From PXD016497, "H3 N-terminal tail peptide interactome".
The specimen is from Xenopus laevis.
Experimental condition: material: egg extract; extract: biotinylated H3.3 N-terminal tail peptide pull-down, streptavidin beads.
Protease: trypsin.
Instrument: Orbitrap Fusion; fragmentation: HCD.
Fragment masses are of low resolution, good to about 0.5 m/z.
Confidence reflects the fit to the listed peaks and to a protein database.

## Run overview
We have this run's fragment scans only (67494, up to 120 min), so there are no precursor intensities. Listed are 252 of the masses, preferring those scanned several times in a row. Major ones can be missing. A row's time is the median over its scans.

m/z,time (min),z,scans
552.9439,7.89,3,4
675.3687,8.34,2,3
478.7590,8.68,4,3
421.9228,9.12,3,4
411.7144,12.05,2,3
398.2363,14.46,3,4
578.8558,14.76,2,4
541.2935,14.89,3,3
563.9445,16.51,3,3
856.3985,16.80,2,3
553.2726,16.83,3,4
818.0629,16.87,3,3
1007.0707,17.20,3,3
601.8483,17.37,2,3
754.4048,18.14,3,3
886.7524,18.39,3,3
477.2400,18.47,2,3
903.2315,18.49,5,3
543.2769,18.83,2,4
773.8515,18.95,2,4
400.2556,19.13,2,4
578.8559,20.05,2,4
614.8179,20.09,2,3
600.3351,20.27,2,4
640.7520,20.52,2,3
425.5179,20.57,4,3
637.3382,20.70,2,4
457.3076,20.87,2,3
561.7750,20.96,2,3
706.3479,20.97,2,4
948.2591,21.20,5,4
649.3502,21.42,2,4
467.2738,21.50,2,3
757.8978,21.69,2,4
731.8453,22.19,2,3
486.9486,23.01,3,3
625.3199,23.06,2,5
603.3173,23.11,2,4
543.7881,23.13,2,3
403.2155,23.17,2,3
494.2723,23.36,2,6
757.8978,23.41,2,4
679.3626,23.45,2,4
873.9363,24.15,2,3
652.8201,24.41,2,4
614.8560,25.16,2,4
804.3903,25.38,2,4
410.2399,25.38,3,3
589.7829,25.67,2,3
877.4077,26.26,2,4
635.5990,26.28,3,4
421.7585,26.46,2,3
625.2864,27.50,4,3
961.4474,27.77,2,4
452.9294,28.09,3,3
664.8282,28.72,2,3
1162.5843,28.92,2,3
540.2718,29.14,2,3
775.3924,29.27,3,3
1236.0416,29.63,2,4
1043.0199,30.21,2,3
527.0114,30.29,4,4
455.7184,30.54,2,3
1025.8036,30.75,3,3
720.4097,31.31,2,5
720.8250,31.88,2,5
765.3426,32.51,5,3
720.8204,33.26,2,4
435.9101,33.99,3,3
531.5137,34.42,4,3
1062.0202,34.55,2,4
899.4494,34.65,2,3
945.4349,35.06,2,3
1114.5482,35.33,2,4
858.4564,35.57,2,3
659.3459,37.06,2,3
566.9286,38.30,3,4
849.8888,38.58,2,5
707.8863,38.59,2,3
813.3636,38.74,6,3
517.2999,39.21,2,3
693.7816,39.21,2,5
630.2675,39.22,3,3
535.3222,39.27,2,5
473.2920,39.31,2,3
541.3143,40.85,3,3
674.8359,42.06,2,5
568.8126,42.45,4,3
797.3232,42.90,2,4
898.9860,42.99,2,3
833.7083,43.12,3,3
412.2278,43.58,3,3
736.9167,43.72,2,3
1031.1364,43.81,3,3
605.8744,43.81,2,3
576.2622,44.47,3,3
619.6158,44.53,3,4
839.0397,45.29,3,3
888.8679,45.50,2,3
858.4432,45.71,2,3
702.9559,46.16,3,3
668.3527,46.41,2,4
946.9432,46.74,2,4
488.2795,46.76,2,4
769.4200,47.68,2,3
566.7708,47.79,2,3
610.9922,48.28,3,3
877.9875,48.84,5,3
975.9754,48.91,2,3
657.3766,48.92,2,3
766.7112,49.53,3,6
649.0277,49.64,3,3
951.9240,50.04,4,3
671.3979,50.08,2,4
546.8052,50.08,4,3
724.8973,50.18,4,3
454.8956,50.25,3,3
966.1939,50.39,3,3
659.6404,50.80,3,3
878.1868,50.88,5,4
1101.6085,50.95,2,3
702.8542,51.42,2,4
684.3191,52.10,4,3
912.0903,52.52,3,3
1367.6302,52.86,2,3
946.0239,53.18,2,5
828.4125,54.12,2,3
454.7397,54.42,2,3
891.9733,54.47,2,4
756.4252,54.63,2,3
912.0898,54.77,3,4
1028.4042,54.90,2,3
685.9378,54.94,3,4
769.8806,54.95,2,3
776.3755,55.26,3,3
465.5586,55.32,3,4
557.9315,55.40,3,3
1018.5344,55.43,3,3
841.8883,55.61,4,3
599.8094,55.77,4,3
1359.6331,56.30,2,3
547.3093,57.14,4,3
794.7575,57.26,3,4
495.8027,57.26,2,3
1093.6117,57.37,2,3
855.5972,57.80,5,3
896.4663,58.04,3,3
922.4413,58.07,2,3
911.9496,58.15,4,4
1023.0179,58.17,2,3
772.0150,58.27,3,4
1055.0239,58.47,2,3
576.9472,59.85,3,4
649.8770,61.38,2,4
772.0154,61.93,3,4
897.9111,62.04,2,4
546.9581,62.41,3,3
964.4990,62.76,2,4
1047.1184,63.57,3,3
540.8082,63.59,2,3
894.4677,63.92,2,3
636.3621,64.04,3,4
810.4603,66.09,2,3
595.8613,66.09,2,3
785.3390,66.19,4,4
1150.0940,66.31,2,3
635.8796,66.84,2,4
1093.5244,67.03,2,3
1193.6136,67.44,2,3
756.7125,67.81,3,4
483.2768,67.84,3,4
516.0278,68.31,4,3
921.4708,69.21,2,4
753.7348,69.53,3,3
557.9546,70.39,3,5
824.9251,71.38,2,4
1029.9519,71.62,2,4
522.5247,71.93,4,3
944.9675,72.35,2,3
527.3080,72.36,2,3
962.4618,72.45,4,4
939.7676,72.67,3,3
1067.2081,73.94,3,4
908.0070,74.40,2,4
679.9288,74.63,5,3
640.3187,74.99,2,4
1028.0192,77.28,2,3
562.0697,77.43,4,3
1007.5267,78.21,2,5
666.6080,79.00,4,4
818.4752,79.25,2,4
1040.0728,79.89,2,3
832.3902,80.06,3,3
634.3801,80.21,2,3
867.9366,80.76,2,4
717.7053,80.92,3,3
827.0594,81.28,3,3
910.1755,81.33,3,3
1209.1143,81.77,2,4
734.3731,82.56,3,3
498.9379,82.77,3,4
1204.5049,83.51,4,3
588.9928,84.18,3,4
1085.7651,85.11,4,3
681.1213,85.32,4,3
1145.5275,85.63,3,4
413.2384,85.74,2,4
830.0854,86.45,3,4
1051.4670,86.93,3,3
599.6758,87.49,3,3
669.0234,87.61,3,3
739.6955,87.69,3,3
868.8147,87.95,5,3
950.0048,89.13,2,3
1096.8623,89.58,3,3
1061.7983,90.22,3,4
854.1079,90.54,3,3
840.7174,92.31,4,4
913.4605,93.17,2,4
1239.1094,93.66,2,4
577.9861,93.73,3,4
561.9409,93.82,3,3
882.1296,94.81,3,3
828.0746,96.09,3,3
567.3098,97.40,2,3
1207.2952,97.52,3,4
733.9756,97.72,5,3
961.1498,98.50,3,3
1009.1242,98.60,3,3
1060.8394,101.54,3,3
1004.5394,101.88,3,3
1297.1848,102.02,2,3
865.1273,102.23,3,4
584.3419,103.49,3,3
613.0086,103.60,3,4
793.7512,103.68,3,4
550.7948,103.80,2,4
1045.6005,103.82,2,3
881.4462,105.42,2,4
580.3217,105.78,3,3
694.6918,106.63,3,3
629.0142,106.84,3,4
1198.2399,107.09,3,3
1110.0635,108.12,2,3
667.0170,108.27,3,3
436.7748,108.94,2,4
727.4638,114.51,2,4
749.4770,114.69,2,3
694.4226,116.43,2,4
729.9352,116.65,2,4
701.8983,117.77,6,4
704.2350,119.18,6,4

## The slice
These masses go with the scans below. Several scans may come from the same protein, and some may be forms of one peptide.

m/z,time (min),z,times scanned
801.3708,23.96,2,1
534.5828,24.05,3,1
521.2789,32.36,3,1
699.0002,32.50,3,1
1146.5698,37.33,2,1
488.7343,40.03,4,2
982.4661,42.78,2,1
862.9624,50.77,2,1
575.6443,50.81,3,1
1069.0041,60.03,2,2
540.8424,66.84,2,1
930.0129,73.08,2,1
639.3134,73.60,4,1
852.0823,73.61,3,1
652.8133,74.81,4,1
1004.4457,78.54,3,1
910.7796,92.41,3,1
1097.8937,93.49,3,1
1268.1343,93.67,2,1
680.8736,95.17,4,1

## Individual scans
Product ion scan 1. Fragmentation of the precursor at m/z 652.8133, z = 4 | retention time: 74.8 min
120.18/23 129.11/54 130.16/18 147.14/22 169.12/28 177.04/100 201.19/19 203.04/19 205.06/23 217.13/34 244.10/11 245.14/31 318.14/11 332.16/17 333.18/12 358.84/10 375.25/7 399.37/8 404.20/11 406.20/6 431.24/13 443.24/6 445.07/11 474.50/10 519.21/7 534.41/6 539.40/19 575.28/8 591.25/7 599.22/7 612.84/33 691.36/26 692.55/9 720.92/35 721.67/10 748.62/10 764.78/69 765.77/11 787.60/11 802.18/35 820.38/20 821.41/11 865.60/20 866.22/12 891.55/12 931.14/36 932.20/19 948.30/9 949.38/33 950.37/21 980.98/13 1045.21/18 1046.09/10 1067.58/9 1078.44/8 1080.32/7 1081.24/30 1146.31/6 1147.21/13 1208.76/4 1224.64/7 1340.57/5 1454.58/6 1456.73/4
Assignment: GFIMAEVMKFDDFKEEGTEASVK
P(correct): 99%
Source protein: Obg-like ATPase 1 (ola1, Q7ZWM6)
Identified fragments: 120.18 [Imm-F] | 129.11 [y1-H2O] | 147.14 [y1] | 177.04 [a2] | 205.06 [b2] | 318.14 [b3] | 333.18 [y3] | 404.20 [y4] | 539.40 [y10 2+] | 612.84 [y11 2+] | 691.36 [y7] | 692.55 [y7 iso1] | 720.92 [y19 3+] | 764.78 [y20 3+] | 802.18 [y21 3+] | 820.38 [y8] | 821.41 [y8 iso1] | 865.60 [y15 2+] | 931.14 [y16 2+] | 949.38 [y9] | 950.37 [y9 iso1] | 1045.21 [y18 2+] | 1080.32 [y19 2+] | 1146.31 [y20 2+] | 1224.64 [y11] | 1454.58 [y13]

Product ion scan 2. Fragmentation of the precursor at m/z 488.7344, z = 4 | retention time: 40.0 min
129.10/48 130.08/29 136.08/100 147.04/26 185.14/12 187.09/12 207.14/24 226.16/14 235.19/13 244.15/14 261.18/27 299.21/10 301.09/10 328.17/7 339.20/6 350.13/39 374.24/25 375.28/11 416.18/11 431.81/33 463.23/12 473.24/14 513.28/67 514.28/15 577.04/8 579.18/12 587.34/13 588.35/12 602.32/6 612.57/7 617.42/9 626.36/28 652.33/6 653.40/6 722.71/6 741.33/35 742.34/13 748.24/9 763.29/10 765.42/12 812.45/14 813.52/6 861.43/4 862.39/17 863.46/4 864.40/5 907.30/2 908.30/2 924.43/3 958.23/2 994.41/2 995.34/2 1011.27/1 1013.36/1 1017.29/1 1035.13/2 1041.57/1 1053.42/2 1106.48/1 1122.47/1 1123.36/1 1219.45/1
Assignment: YYHDWNDKEIDVLNK
P(correct): 99%
Source protein: Obg-like ATPase 1 (ola1, Q7ZWM6)
Identified fragments: 129.10 [y1-H2O] | 136.08 [Imm-Y] | 147.04 [y1] | 244.15 [y2-NH3] | 261.18 [y2] | 299.21 [a2] | 374.24 [y3] | 416.18 [y7 2+] | 473.24 [y4] | 579.18 [b4] | 617.42 [b9-H2O 2+] | 626.36 [b9 2+] | 765.42 [b5] | 812.45 [y7-H2O] | 861.43 [b6-H2O] | 862.39 [b6-NH3] | 863.46 [b6-NH3 iso1] | 994.41 [b7] | 1122.47 [b8]

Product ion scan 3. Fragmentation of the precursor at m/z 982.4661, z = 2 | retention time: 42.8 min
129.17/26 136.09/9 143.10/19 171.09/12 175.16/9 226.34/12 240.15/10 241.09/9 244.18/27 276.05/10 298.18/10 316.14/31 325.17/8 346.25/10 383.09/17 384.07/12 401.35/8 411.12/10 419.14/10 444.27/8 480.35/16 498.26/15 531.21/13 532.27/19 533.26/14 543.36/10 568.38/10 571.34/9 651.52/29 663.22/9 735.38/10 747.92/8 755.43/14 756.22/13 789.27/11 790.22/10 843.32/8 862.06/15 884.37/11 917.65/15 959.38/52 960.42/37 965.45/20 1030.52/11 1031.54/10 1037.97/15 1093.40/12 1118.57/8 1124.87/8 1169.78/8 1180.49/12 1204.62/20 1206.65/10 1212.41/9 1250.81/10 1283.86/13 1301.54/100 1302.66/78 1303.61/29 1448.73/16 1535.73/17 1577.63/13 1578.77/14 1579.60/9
Assignment: EEGISFPSSAPQSTSNTPK
P(correct): 99%
Source protein: Signal transducing adapter molecule 2 (XELAEV_18047095mg, A0A974H1J4)
Identified fragments: 129.17 [y1-H2O] | 244.18 [y2] | 298.18 [b3-H2O] | 316.14 [b3] | 411.12 [b4-H2O] | 480.35 [y9 2+] | 498.26 [b5-H2O] | 651.52 [y13 2+] | 663.22 [b6] | 959.38 [y9] | 960.42 [y9 iso1] | 1030.52 [y10] | 1204.62 [y12] | 1301.54 [y13] | 1302.66 [y13 iso1] | 1448.73 [y14] | 1535.73 [y15]

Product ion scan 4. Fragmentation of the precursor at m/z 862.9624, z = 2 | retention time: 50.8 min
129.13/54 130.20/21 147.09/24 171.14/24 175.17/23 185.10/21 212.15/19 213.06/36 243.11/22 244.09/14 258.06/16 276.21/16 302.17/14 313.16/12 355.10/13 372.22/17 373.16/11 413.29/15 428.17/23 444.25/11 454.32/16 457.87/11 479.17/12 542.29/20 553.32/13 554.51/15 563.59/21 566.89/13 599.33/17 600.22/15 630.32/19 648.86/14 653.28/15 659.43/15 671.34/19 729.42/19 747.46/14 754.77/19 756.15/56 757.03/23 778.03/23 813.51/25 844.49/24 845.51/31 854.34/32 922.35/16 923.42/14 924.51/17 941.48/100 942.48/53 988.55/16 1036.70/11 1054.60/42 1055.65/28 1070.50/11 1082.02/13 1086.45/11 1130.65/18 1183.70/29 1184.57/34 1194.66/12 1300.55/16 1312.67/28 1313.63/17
Assignment: VANQEELPDVLDRVK
P(correct): 99%
Source protein: Prolyl endopeptidase (XELAEV_18029315mg, A0A974CRV8)
Identified fragments: 129.13 [y1-H2O] | 147.09 [y1] | 171.14 [b2] | 413.29 [b4] | 542.29 [b5] | 630.32 [y5] | 653.28 [b6-H2O] | 671.34 [b6] | 729.42 [y6] | 778.03 [y13 2+] | 813.51 [y14 2+] | 844.49 [y7] | 854.34 [parent-H2O 2+] | 924.51 [y8-NH3] | 941.48 [y8] | 942.48 [y8 iso1] | 1054.60 [y9] | 1055.65 [y9 iso1] | 1183.70 [y10] | 1312.67 [y11] | 1313.63 [y11 iso1]

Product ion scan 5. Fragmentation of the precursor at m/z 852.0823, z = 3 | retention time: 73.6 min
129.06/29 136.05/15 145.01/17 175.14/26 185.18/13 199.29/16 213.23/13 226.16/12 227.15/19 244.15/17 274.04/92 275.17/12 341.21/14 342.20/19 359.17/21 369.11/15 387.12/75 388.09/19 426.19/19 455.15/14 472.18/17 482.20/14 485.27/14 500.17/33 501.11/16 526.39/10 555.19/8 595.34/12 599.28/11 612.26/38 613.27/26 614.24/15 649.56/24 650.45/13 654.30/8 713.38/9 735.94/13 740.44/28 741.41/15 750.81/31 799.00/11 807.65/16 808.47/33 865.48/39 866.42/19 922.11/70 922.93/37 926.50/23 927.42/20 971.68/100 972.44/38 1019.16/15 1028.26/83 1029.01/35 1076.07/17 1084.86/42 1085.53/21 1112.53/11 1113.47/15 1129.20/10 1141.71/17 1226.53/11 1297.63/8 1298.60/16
Assignment: SGEIIIVLDDSDANWWKGENHR
P(correct): 99%
Source protein: Signal transducing adapter molecule 2 (XELAEV_18047095mg, A0A974H1J4)
Identified fragments: 145.01 [b2] | 175.14 [y1] | 274.04 [b3] | 359.17 [a4] | 369.11 [b4-H2O] | 387.12 [b4] | 388.09 [b4 iso1] | 426.19 [y3] | 482.20 [b5-H2O] | 500.17 [b5] | 555.19 [y4] | 595.34 [b6-H2O or y5-NH3] | 612.26 [y5] | 649.56 [y10 2+] | 740.44 [y6] | 741.41 [y6 iso1] | 750.81 [y12 2+] | 865.48 [y14 2+] | 922.11 [y15 2+] | 926.50 [y7] | 971.68 [y16 2+] | 1028.26 [y17 2+] | 1084.86 [y18 2+] | 1112.53 [y8] | 1226.53 [y9] | 1297.63 [y10]

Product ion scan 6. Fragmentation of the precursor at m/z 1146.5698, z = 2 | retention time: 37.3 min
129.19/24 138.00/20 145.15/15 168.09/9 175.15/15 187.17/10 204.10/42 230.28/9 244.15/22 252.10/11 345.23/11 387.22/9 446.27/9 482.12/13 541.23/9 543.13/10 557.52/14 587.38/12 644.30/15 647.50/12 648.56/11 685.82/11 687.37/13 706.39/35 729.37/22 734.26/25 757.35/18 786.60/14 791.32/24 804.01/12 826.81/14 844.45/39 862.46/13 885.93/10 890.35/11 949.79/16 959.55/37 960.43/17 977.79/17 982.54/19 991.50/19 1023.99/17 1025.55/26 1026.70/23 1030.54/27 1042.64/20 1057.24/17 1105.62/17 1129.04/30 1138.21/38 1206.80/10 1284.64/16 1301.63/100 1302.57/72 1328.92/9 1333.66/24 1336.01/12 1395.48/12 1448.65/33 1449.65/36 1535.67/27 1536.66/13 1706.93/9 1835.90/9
Compared with scan 3, the neutral mass is about 328.21 Da heavier. The peaks in common include scan 3's y2, y9, y10, y13, y14 and y15. Moved by the same mass: that scan's b3 to 644.30 (b6 here), b6 to 991.50 (b9 here).
Assignment: SLKEEGISFPSSAPQSTSNTPK
P(correct): 99%
Source protein: Signal transducing adapter molecule 2 (XELAEV_18047095mg, A0A974H1J4)
Identified fragments: 129.19 [y1-H2O] | 244.15 [y2] | 345.23 [y3] | 587.38 [b5] | 644.30 [b6] | 647.50 [y6] | 729.37 [a7] | 734.26 [y7] | 757.35 [b7] | 844.45 [b8] | 862.46 [y8] | 959.55 [y9] | 960.43 [y9 iso1] | 982.54 [y19 2+] | 991.50 [b9] | 1030.54 [y10] | 1284.64 [y13-NH3] | 1301.63 [y13] | 1302.57 [y13 iso1] | 1333.66 [b13] | 1448.65 [y14] | 1449.65 [y14 iso1] | 1535.67 [y15] | 1536.66 [y15 iso1]

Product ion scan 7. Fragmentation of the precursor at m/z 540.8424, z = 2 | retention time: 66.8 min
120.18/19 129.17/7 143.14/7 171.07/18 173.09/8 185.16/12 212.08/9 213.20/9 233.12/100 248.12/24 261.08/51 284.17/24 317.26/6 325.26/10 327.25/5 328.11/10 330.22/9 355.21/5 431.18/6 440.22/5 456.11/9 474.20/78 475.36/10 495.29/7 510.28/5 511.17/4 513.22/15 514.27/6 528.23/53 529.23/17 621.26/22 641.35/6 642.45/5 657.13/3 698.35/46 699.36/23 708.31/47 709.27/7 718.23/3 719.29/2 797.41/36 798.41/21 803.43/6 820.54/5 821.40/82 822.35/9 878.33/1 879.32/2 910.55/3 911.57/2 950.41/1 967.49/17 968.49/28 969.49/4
Assignment: IGIVGLPNIGK
P(correct): 99%
Source protein: Obg-like ATPase 1 (ola1, Q7ZWM6)
Identified fragments: 129.17 [y1-H2O] | 143.14 [a2] | 171.07 [b2] | 284.17 [b3] | 317.26 [y3] | 355.21 [a4] | 431.18 [y4] | 440.22 [b5] | 510.28 [y5-H2O] | 528.23 [y5] | 529.23 [y5 iso1] | 641.35 [y6] | 698.35 [y7] | 699.36 [y7 iso1] | 797.41 [y8] | 798.41 [y8 iso1] | 910.55 [y9] | 911.57 [y9 iso1] | 950.41 [y10-NH3] | 967.49 [y10]

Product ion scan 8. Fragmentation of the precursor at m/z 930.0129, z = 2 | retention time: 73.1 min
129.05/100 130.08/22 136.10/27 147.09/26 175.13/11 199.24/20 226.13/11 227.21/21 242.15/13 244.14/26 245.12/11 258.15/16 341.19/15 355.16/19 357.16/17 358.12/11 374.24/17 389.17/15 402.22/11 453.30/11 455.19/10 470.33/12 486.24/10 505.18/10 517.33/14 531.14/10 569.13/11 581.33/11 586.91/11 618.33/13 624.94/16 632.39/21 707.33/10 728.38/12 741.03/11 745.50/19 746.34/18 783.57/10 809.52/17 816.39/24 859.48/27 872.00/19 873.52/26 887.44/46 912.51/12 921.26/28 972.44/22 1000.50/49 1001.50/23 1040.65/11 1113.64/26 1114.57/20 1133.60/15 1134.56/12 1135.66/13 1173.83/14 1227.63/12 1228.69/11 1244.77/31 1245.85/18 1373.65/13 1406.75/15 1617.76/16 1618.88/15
Assignment: LKDEEMIIAALDKLEK
P(correct): 99%
Source protein: Obg-like ATPase 1 (ola1, Q7ZWM6)
Identified fragments: 129.05 [y1-H2O] | 147.09 [y1] | 242.15 [b2] | 258.15 [y2-H2O] | 357.16 [b3] | 389.17 [y3] | 486.24 [b4] | 517.33 [y4] | 632.39 [y5] | 728.38 [b6-H2O or y6-NH3] | 745.50 [y6] | 809.52 [y14 2+] | 816.39 [y7] | 859.48 [b7] | 873.52 [y15 2+] | 887.44 [y8] | 921.26 [parent-H2O 2+] | 972.44 [b8] | 1000.50 [y9] | 1001.50 [y9 iso1] | 1113.64 [y10] | 1227.63 [b11] | 1228.69 [b11 iso1] | 1244.77 [y11] | 1245.85 [y11 iso1] | 1373.65 [y12] | 1617.76 [y14] | 1618.88 [y14 iso1]

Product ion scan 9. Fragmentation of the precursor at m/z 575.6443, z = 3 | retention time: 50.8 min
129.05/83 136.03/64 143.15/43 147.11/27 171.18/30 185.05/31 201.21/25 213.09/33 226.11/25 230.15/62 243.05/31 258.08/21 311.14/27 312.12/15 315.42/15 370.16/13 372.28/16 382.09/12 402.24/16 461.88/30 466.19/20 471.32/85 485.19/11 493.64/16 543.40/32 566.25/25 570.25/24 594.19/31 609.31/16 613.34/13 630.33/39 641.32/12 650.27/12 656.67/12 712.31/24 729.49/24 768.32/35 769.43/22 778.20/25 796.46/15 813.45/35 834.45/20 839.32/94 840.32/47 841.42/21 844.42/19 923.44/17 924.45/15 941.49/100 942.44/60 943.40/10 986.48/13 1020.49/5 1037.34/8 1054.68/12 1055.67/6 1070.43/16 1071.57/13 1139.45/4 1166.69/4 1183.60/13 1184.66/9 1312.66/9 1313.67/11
Same neutral mass as scan 4, at another charge and at about the same time. The peaks in common include that scan's y6, y7, y8, y9, y10, y11, y13 2+ and y14 2+.
Assignment: VANQEELPDVLDRVK
P(correct): 99%
Source protein: Prolyl endopeptidase (XELAEV_18029315mg, A0A974CRV8)
Identified fragments: 129.05 [y1-H2O] | 143.15 [a2] | 147.11 [y1] | 171.18 [b2] | 402.24 [y3] | 471.32 [y8 2+] | 613.34 [y5-NH3] | 630.33 [y5] | 656.67 [y11 2+] | 729.49 [y6] | 778.20 [y13 2+] | 813.45 [y14 2+] | 844.42 [y7] | 941.49 [y8] | 942.44 [y8 iso1] | 1054.68 [y9] | 1055.67 [y9 iso1] | 1166.69 [y10-NH3] | 1183.60 [y10] | 1184.66 [y10 iso1] | 1312.66 [y11]

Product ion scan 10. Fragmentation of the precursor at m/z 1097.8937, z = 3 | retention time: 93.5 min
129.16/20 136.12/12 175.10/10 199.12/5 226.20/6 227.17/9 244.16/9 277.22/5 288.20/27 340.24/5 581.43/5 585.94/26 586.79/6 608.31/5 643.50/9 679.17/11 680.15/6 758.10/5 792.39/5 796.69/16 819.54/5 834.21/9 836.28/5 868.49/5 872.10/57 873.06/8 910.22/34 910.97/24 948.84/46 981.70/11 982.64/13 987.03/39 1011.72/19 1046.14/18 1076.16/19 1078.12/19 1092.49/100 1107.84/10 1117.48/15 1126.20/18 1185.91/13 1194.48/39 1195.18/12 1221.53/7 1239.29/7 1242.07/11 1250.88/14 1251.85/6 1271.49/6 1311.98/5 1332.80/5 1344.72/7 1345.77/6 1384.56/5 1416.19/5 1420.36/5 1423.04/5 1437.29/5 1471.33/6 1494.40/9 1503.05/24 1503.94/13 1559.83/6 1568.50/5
Assignment: AFDDDDIIHVEGNVNPVRDIEIIREELR
P(correct): 90%
Source protein: Obg-like ATPase 1 (ola1, Q7ZWM6)
Identified fragments: 175.10 [y1] | 288.20 [y2] | 585.94 [y9 2+] | 643.50 [y10 2+] | 679.17 [b6] | 680.15 [b6 iso1] | 792.39 [b7] | 796.69 [y20 3+] | 834.21 [y21 3+] | 872.10 [y22 3+] | 910.22 [y23 3+] | 948.84 [y24 3+] | 987.03 [y25 3+] | 1011.72 [y17 2+] | 1076.16 [y18 2+] | 1194.48 [y20 2+] | 1239.29 [b22 2+] | 1242.07 [y21-H2O 2+ or y21-NH3 2+] | 1250.88 [y21 2+] | 1503.05 [b26 2+]

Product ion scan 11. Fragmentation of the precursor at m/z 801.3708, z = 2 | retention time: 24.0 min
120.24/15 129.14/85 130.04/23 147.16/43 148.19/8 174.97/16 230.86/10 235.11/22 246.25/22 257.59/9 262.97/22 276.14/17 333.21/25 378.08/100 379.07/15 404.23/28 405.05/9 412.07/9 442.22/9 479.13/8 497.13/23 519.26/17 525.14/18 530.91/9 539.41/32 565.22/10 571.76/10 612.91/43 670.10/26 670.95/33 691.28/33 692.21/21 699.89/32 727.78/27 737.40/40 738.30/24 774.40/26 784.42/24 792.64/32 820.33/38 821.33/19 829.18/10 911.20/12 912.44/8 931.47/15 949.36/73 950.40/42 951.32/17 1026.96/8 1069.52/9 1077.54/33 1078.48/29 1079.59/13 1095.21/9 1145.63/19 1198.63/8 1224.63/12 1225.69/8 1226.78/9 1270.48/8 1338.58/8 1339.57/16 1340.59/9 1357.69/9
Against scan 1, this peptide measures about 1006.50 Da lighter. Recurring here: scan 1's y3, y4, y7, y8, y9, y10 2+, y11 and y11 2+.
Assignment: FDDFKEEGTEASVK
P(correct): 99%
Source protein: Obg-like ATPase 1 (ola1, Q7ZWM6)
Identified fragments: 129.14 [y1-H2O] | 147.16 [y1] | 235.11 [a2] | 246.25 [y2] | 262.97 [b2] | 333.21 [y3] | 378.08 [b3] | 379.07 [b3 iso1] | 404.23 [y4] | 405.05 [y4 iso1] | 497.13 [a4] | 525.14 [b4] | 539.41 [y10 2+] | 612.91 [y11 2+] | 691.28 [y7] | 727.78 [y13 2+] | 792.64 [parent-H2O 2+] | 820.33 [y8] | 821.33 [y8 iso1] | 911.20 [b7] | 931.47 [y9-H2O] | 949.36 [y9] | 950.40 [y9 iso1] | 1069.52 [b9] | 1077.54 [y10] | 1078.48 [y10 iso1] | 1198.63 [b10] | 1224.63 [y11] | 1225.69 [y11 iso1] | 1338.58 [b12-H2O] | 1339.57 [y12] | 1340.59 [y12 iso1]

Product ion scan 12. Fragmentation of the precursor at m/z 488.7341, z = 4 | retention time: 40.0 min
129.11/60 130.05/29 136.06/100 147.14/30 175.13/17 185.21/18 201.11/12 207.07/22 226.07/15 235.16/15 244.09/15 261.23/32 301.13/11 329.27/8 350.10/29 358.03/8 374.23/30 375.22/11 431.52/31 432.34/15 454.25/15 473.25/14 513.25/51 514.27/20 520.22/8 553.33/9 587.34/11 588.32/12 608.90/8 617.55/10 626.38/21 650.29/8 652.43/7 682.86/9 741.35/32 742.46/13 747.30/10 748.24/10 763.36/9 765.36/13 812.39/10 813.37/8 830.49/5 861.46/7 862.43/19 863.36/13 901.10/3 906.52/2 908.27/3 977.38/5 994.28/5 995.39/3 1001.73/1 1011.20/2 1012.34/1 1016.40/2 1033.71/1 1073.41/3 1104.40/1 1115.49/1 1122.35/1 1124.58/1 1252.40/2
Same precursor as scan 2 and at about the same time. Recurring here: scan 2's b5, b7, b9 2+, y1, y2, y3 and y4.
Assignment: YYHDWNDKEIDVLNK
P(correct): 99%
Source protein: Obg-like ATPase 1 (ola1, Q7ZWM6)
Identified fragments: 129.11 [y1-H2O] | 136.06 [Imm-Y] | 147.14 [y1] | 244.09 [y2-NH3] | 261.23 [y2] | 374.23 [y3] | 473.25 [y4] | 588.32 [y5] | 626.38 [b9 2+] | 682.86 [b10 2+] | 747.30 [b5-H2O] | 765.36 [b5] | 830.49 [y7] | 861.46 [b6-H2O] | 862.43 [b6-NH3] | 863.36 [b6-NH3 iso1] | 977.38 [b7-NH3] | 994.28 [b7] | 995.39 [b7 iso1]

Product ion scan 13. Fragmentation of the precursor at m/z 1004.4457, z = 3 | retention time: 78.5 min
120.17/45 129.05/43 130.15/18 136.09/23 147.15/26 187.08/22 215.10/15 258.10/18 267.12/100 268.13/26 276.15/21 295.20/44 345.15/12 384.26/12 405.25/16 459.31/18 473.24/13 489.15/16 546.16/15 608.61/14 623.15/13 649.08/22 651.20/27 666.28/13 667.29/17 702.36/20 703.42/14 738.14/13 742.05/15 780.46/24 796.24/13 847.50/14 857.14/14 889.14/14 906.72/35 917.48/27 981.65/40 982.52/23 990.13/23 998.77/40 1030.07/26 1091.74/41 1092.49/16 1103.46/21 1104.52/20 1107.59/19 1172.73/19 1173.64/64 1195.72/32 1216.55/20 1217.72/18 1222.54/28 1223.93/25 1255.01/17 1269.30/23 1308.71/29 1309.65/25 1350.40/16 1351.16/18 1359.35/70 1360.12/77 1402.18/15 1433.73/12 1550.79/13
Assignment: FFTGDVYGYHGSMFADLGEHEFVEEK
P(correct): 99%
Source protein: SUMO-activating enzyme subunit 1 (sae1, Q8JGT5)
Identified fragments: 120.17 [Imm-F] | 129.05 [y1-H2O] | 136.09 [Imm-Y] | 147.15 [y1] | 258.10 [y2-H2O] | 267.12 [a2] | 276.15 [y2] | 295.20 [b2] | 405.25 [y3] | 459.31 [y7 2+] | 623.15 [b11 2+] | 666.28 [b12 2+ or y11 2+] | 667.29 [b6] | 780.46 [y6] | 906.72 [y24 3+] | 917.48 [y7] | 981.65 [y17 2+] | 998.77 [parent-H2O 3+] | 1091.74 [y19 2+] | 1103.46 [y9] | 1107.59 [b20-H2O 2+] | 1216.55 [y10 or a11] | 1222.54 [y21 2+] | 1255.01 [b22 2+] | 1308.71 [y23 2+] | 1359.35 [y24 2+]

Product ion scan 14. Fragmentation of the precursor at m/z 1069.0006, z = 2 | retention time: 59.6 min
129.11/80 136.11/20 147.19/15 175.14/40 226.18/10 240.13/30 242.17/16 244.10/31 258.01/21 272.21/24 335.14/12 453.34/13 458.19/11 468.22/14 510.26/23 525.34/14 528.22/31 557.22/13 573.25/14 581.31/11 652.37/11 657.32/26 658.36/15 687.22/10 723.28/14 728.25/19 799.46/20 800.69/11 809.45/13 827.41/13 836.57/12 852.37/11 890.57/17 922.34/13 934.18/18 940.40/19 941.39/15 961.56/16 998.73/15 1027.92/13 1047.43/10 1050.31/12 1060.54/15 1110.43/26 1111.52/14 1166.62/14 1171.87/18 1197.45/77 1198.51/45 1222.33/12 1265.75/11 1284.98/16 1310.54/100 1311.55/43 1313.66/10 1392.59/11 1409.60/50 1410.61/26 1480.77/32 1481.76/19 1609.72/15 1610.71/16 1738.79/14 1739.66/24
Assignment: [Acetyl]-VEKEEAVISEEEAAQYDR
P(correct): 99%
Source protein: SUMO-activating enzyme subunit 1 (sae1, Q8JGT5)
Identified fragments: 136.11 [Imm-Y] | 175.14 [y1] | 510.26 [b4-H2O] | 528.22 [b4] | 581.31 [y4] | 652.37 [y5] | 657.32 [b5] | 723.28 [y6] | 728.25 [b6] | 799.46 [a7] | 809.45 [b7-H2O] | 827.41 [b7] | 852.37 [y7] | 934.18 [y16 2+] | 940.40 [b8] | 1110.43 [y9] | 1111.52 [y9 iso1] | 1197.45 [y10] | 1198.51 [y10 iso1] | 1310.54 [y11] | 1311.55 [y11 iso1] | 1392.59 [y12-NH3] | 1409.60 [y12] | 1410.61 [y12 iso1] | 1480.77 [y13] | 1481.76 [y13 iso1] | 1609.72 [y14] | 1610.71 [y14 iso1] | 1738.79 [y15]

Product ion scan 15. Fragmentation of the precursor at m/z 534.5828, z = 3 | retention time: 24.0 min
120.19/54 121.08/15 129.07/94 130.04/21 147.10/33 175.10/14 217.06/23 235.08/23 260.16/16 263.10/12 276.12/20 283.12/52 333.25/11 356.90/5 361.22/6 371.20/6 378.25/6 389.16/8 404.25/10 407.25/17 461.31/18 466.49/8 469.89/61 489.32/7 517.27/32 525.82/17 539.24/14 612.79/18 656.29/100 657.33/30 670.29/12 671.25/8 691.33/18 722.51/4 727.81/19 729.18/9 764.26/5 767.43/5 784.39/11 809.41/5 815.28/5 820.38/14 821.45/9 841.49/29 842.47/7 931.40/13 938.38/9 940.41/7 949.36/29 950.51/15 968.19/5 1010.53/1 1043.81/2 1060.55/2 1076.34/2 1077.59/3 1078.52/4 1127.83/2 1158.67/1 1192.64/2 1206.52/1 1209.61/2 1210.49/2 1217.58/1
The same neutral mass as scan 11, in a different charge state and at about the same time. Recurring here: scan 11's y4, y7, y8, y9, y10, y10 2+, y11 2+ and y13 2+.
Assignment: FDDFKEEGTEASVK
P(correct): 99%
Source protein: Obg-like ATPase 1 (ola1, Q7ZWM6)
Identified fragments: 120.19 [Imm-F] | 129.07 [y1-H2O] | 147.10 [y1] | 235.08 [a2] | 263.10 [b2] | 333.25 [y3] | 378.25 [b3] | 404.25 [y4] | 539.24 [y10 2+] | 612.79 [y11 2+] | 691.33 [y7] | 727.81 [y13 2+] | 764.26 [b6-H2O] | 820.38 [y8] | 821.45 [y8 iso1] | 931.40 [y9-H2O] | 949.36 [y9] | 950.51 [y9 iso1] | 968.19 [b8] | 1077.59 [y10]

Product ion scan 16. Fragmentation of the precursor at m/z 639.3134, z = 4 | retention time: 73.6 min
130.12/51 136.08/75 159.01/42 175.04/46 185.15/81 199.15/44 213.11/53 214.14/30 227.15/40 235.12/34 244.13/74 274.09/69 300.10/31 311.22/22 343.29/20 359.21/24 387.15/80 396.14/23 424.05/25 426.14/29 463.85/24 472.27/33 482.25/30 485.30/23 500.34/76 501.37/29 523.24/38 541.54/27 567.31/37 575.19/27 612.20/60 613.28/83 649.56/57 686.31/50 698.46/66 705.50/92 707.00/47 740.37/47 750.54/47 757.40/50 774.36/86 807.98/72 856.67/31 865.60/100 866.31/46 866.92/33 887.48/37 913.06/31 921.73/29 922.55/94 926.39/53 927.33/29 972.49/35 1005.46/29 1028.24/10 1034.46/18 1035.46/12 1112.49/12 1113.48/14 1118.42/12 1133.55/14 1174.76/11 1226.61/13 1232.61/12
Same neutral mass as scan 5, at another charge and at about the same time. The peaks in common include scan 5's y6, y7, y8, y9, y12 2+, y14 2+, y15 2+ and y17 2+.
Assignment: SGEIIIVLDDSDANWWKGENHR
P(correct): 99%
Source protein: Signal transducing adapter molecule 2 (XELAEV_18047095mg, A0A974H1J4)
Identified fragments: 159.01 [Imm-W] | 175.04 [y1] | 274.09 [b3] | 359.21 [a4] | 387.15 [b4] | 426.14 [y3] | 463.85 [y7 2+] | 482.25 [b5-H2O] | 612.20 [y5] | 613.28 [b6] | 707.00 [y11 2+] | 740.37 [y6] | 750.54 [y12 2+] | 807.98 [y13 2+] | 865.60 [y14 2+] | 921.73 [y15 2+] | 926.39 [y7] | 927.33 [y7 iso1] | 1028.24 [y17 2+] | 1112.49 [y8] | 1113.48 [b20-NH3 2+ or b20-H2O 2+] | 1226.61 [y9]

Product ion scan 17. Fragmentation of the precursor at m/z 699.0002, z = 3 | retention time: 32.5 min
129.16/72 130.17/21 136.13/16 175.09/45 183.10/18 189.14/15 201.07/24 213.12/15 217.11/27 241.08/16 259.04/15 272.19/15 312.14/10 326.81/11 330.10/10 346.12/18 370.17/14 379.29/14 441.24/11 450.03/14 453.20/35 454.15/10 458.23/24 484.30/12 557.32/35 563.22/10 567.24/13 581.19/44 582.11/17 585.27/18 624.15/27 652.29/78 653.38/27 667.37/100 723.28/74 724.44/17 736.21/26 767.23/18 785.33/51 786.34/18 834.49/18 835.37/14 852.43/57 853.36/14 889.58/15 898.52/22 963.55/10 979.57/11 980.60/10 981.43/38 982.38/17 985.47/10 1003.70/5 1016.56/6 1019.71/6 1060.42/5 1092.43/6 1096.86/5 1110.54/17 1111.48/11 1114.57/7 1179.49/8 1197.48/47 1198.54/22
Compared with scan 14, this peptide measures about 42.01 Da lighter. Recurring here: that scan's y1, y4, y5, y6, y7, y9 and y10. Shifted by that mass: scan 14's b7 to 785.33, b8 to 898.52.
Assignment: VEKEEAVISEEEAAQYDR
P(correct): 99%
Source protein: SUMO-activating enzyme subunit 1 (sae1, Q8JGT5)
Identified fragments: 136.13 [Imm-Y] | 175.09 [y1] | 201.07 [a2] | 272.19 [y2-H2O] | 326.81 [y5 2+] | 453.20 [y3] | 454.15 [y3 iso1] | 458.23 [a4] | 484.30 [b9-H2O 2+] | 563.22 [y4-H2O] | 581.19 [y4] | 582.11 [y4 iso1] | 652.29 [y5] | 653.38 [y5 iso1] | 723.28 [y6] | 724.44 [y6 iso1] | 785.33 [b7] | 786.34 [b7 iso1] | 852.43 [y7] | 853.36 [y7 iso1] | 898.52 [b8] | 981.43 [y8] | 982.38 [y8 iso1] | 985.47 [b9] | 1092.43 [y9-H2O] | 1110.54 [y9] | 1111.48 [y9 iso1] | 1114.57 [b10] | 1179.49 [y10-H2O] | 1197.48 [y10] | 1198.54 [y10 iso1]

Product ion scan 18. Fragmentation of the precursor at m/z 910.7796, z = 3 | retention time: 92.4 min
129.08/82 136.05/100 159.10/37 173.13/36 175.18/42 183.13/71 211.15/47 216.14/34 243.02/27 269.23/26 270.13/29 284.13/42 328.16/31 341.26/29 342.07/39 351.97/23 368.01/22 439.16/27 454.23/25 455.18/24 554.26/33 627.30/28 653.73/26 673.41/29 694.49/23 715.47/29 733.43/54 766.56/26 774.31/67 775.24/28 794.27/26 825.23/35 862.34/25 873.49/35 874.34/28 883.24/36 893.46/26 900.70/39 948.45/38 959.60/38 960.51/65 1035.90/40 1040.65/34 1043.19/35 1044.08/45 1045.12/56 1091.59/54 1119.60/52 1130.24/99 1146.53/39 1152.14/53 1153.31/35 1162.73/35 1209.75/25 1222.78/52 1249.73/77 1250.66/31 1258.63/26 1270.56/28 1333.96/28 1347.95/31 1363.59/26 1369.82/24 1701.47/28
Assignment: GASAGQGLGNAFLSHISACDGIFHLMR
P(correct): 99%
Source protein: Obg-like ATPase 1 (ola1, Q7ZWM6)
Identified fragments: 129.08 [b2] | 175.18 [y1] | 216.14 [b3] | 269.23 [b4-H2O] | 454.23 [b6-H2O] | 794.27 [y14 2+] | 873.49 [y7] | 959.60 [y17 2+] | 1045.12 [y19 2+] | 1091.59 [y9] | 1130.24 [y21 2+] | 1162.73 [y10] | 1222.78 [y23 2+] | 1249.73 [y11] | 1250.66 [y11 iso1]

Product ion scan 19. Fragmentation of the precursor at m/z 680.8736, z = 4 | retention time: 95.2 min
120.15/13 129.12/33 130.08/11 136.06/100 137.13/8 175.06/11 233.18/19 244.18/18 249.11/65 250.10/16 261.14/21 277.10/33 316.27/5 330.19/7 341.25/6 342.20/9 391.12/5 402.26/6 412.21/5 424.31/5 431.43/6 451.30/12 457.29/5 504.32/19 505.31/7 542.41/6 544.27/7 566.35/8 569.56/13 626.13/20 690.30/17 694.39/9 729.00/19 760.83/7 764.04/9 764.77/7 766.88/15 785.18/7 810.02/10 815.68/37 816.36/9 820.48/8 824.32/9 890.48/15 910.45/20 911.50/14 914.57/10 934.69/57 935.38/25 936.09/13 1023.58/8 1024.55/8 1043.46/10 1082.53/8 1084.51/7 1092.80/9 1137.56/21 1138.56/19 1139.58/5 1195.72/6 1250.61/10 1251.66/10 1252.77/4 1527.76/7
Assignment: YLFLTSKPMIYLINLSEKDYIR
P(correct): 99%
Source protein: Obg-like ATPase 1 (ola1, Q7ZWM6)
Identified fragments: 120.15 [Imm-F] | 136.06 [Imm-Y] | 175.06 [y1] | 249.11 [a2] | 277.10 [b2] | 412.21 [y6 2+] | 424.31 [b3] | 451.30 [y3] | 566.35 [y4] | 569.56 [y9 2+] | 626.13 [y10 2+] | 694.39 [y5] | 729.00 [y18 3+] | 764.04 [y12 2+] | 815.68 [y20 3+] | 820.48 [y13 2+] | 910.45 [y7] | 911.50 [y7 iso1] | 934.69 [y15 2+] | 1023.58 [y8] | 1092.80 [y18 2+] | 1137.56 [y9] | 1250.61 [y10]

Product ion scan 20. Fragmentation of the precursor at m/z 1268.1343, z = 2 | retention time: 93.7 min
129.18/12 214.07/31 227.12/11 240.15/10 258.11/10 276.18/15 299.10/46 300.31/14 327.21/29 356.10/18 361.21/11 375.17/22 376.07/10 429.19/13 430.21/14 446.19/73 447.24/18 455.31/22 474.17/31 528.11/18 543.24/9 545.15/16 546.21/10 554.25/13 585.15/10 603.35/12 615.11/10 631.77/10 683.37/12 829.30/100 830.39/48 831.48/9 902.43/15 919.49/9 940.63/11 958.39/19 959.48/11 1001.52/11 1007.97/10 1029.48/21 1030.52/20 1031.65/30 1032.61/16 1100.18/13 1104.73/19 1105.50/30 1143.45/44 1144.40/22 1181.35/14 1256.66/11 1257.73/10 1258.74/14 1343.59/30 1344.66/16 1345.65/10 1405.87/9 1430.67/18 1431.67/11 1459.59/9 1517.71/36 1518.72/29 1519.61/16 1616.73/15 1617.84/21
Assignment: GVGLFPSNFVSSSLNAEPEEVVEK
P(correct): 99%
Source protein: Signal transducing adapter molecule 2 (XELAEV_18047095mg, A0A974H1J4)
Identified fragments: 129.18 [a2 or y1-H2O] | 214.07 [b3] | 258.11 [y2-H2O] | 276.18 [y2] | 299.10 [a4] | 327.21 [b4] | 375.17 [y3] | 446.19 [a5] | 474.17 [b5 or y4] | 543.24 [a6] | 554.25 [b6-NH3] | 603.35 [y5] | 829.30 [y7] | 830.39 [y7 iso1] | 902.43 [b9-NH3] | 919.49 [b9] | 958.39 [y8] | 959.48 [y8 iso1] | 1001.52 [b10-NH3] | 1029.48 [y9] | 1031.65 [y19 2+] | 1105.50 [b11] | 1143.45 [y10] | 1144.40 [y10 iso1] | 1256.66 [y11] | 1257.73 [y11 iso1] | 1343.59 [y12] | 1344.66 [y12 iso1] | 1430.67 [y13] | 1431.67 [y13 iso1] | 1517.71 [y14] | 1518.72 [y14 iso1] | 1616.73 [y15]

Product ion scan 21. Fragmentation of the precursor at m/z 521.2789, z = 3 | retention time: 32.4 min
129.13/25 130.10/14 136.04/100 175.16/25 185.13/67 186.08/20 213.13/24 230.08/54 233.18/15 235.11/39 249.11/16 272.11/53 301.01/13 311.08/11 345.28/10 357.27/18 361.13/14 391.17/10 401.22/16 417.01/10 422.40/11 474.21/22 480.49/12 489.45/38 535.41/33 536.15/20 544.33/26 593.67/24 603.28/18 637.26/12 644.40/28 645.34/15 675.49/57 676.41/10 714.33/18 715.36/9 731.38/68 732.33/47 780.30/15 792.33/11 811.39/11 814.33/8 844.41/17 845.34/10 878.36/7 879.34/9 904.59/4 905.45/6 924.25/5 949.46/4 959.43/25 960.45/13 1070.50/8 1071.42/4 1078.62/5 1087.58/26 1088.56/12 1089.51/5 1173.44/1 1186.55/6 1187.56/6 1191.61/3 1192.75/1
Assignment: VLYVQDSLKDEPR
P(correct): 98%
Source protein: Prolyl endopeptidase (XELAEV_18029315mg, A0A974CRV8)
Identified fragments: 136.04 [Imm-Y] | 175.16 [y1] | 185.13 [a2] | 213.13 [b2] | 272.11 [y2] | 401.22 [y3] | 480.49 [y8 2+] | 535.41 [y9-H2O 2+] | 544.33 [y9 2+] | 593.67 [y10 2+] | 603.28 [b5] | 637.26 [b11-NH3 2+ or b11-H2O 2+] | 644.40 [y5] | 645.34 [y5 iso1] | 675.49 [y11 2+] | 844.41 [y7] | 845.34 [y7 iso1] | 959.43 [y8] | 960.45 [y8 iso1] | 1070.50 [y9-NH3] | 1071.42 [y9-NH3 iso1] | 1087.58 [y9] | 1088.56 [y9 iso1] | 1186.55 [y10]

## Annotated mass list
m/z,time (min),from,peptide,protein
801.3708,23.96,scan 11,FDDFKEEGTEASVK,ola1
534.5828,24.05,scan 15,FDDFKEEGTEASVK,ola1
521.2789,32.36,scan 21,VLYVQDSLKDEPR,Prolyl endopeptidase (A0A974CRV8)
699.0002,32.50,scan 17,VEKEEAVISEEEAAQYDR,sae1
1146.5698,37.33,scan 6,SLKEEGISFPSSAPQSTSNTPK,Signal transducing adapter molecule 2 (A0A974H1J4)
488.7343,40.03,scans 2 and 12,YYHDWNDKEIDVLNK,ola1
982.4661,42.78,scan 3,EEGISFPSSAPQSTSNTPK,Signal transducing adapter molecule 2 (A0A974H1J4)
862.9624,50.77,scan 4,VANQEELPDVLDRVK,Prolyl endopeptidase (A0A974CRV8)
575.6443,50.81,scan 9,VANQEELPDVLDRVK,Prolyl endopeptidase (A0A974CRV8)
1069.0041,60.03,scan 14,[Acetyl]-VEKEEAVISEEEAAQYDR,sae1
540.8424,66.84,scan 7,IGIVGLPNIGK,ola1
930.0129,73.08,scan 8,LKDEEMIIAALDKLEK,ola1
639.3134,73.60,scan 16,SGEIIIVLDDSDANWWKGENHR,Signal transducing adapter molecule 2 (A0A974H1J4)
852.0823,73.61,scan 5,SGEIIIVLDDSDANWWKGENHR,Signal transducing adapter molecule 2 (A0A974H1J4)
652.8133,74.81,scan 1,GFIMAEVMKFDDFKEEGTEASVK,ola1
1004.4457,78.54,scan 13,FFTGDVYGYHGSMFADLGEHEFVEEK,sae1
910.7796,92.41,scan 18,GASAGQGLGNAFLSHISACDGIFHLMR,ola1
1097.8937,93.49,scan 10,AFDDDDIIHVEGNVNPVRDIEIIREELR,ola1
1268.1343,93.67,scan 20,GVGLFPSNFVSSSLNAEPEEVVEK,Signal transducing adapter molecule 2 (A0A974H1J4)
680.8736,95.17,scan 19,YLFLTSKPMIYLINLSEKDYIR,ola1

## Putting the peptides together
- Scans 1, 2, 7, 8, 10, 11, 12, 15, 18 and 19: 8 peptides of Obg-like ATPase 1 (ola1, Q7ZWM6). These scans cover residues 25-35, 99-169, 202-238 and 341-363 of its 396 residues.
- Scans 3, 5, 6, 16 and 20: 4 peptides of Signal transducing adapter molecule 2 (XELAEV_18047095mg, A0A974H1J4). These scans cover residues 102-123 and 193-238 of its 492 residues.
- Scans 4, 9 and 21: 2 peptides of Prolyl endopeptidase (XELAEV_18029315mg, A0A974CRV8). These scans cover residues 160-172 and 219-233 of its 770 residues.
- Scans 13, 14 and 17: 2 peptides of SUMO-activating enzyme subunit 1 (sae1, Q8JGT5). These scans cover residues 2-19 and 151-176 of its 344 residues.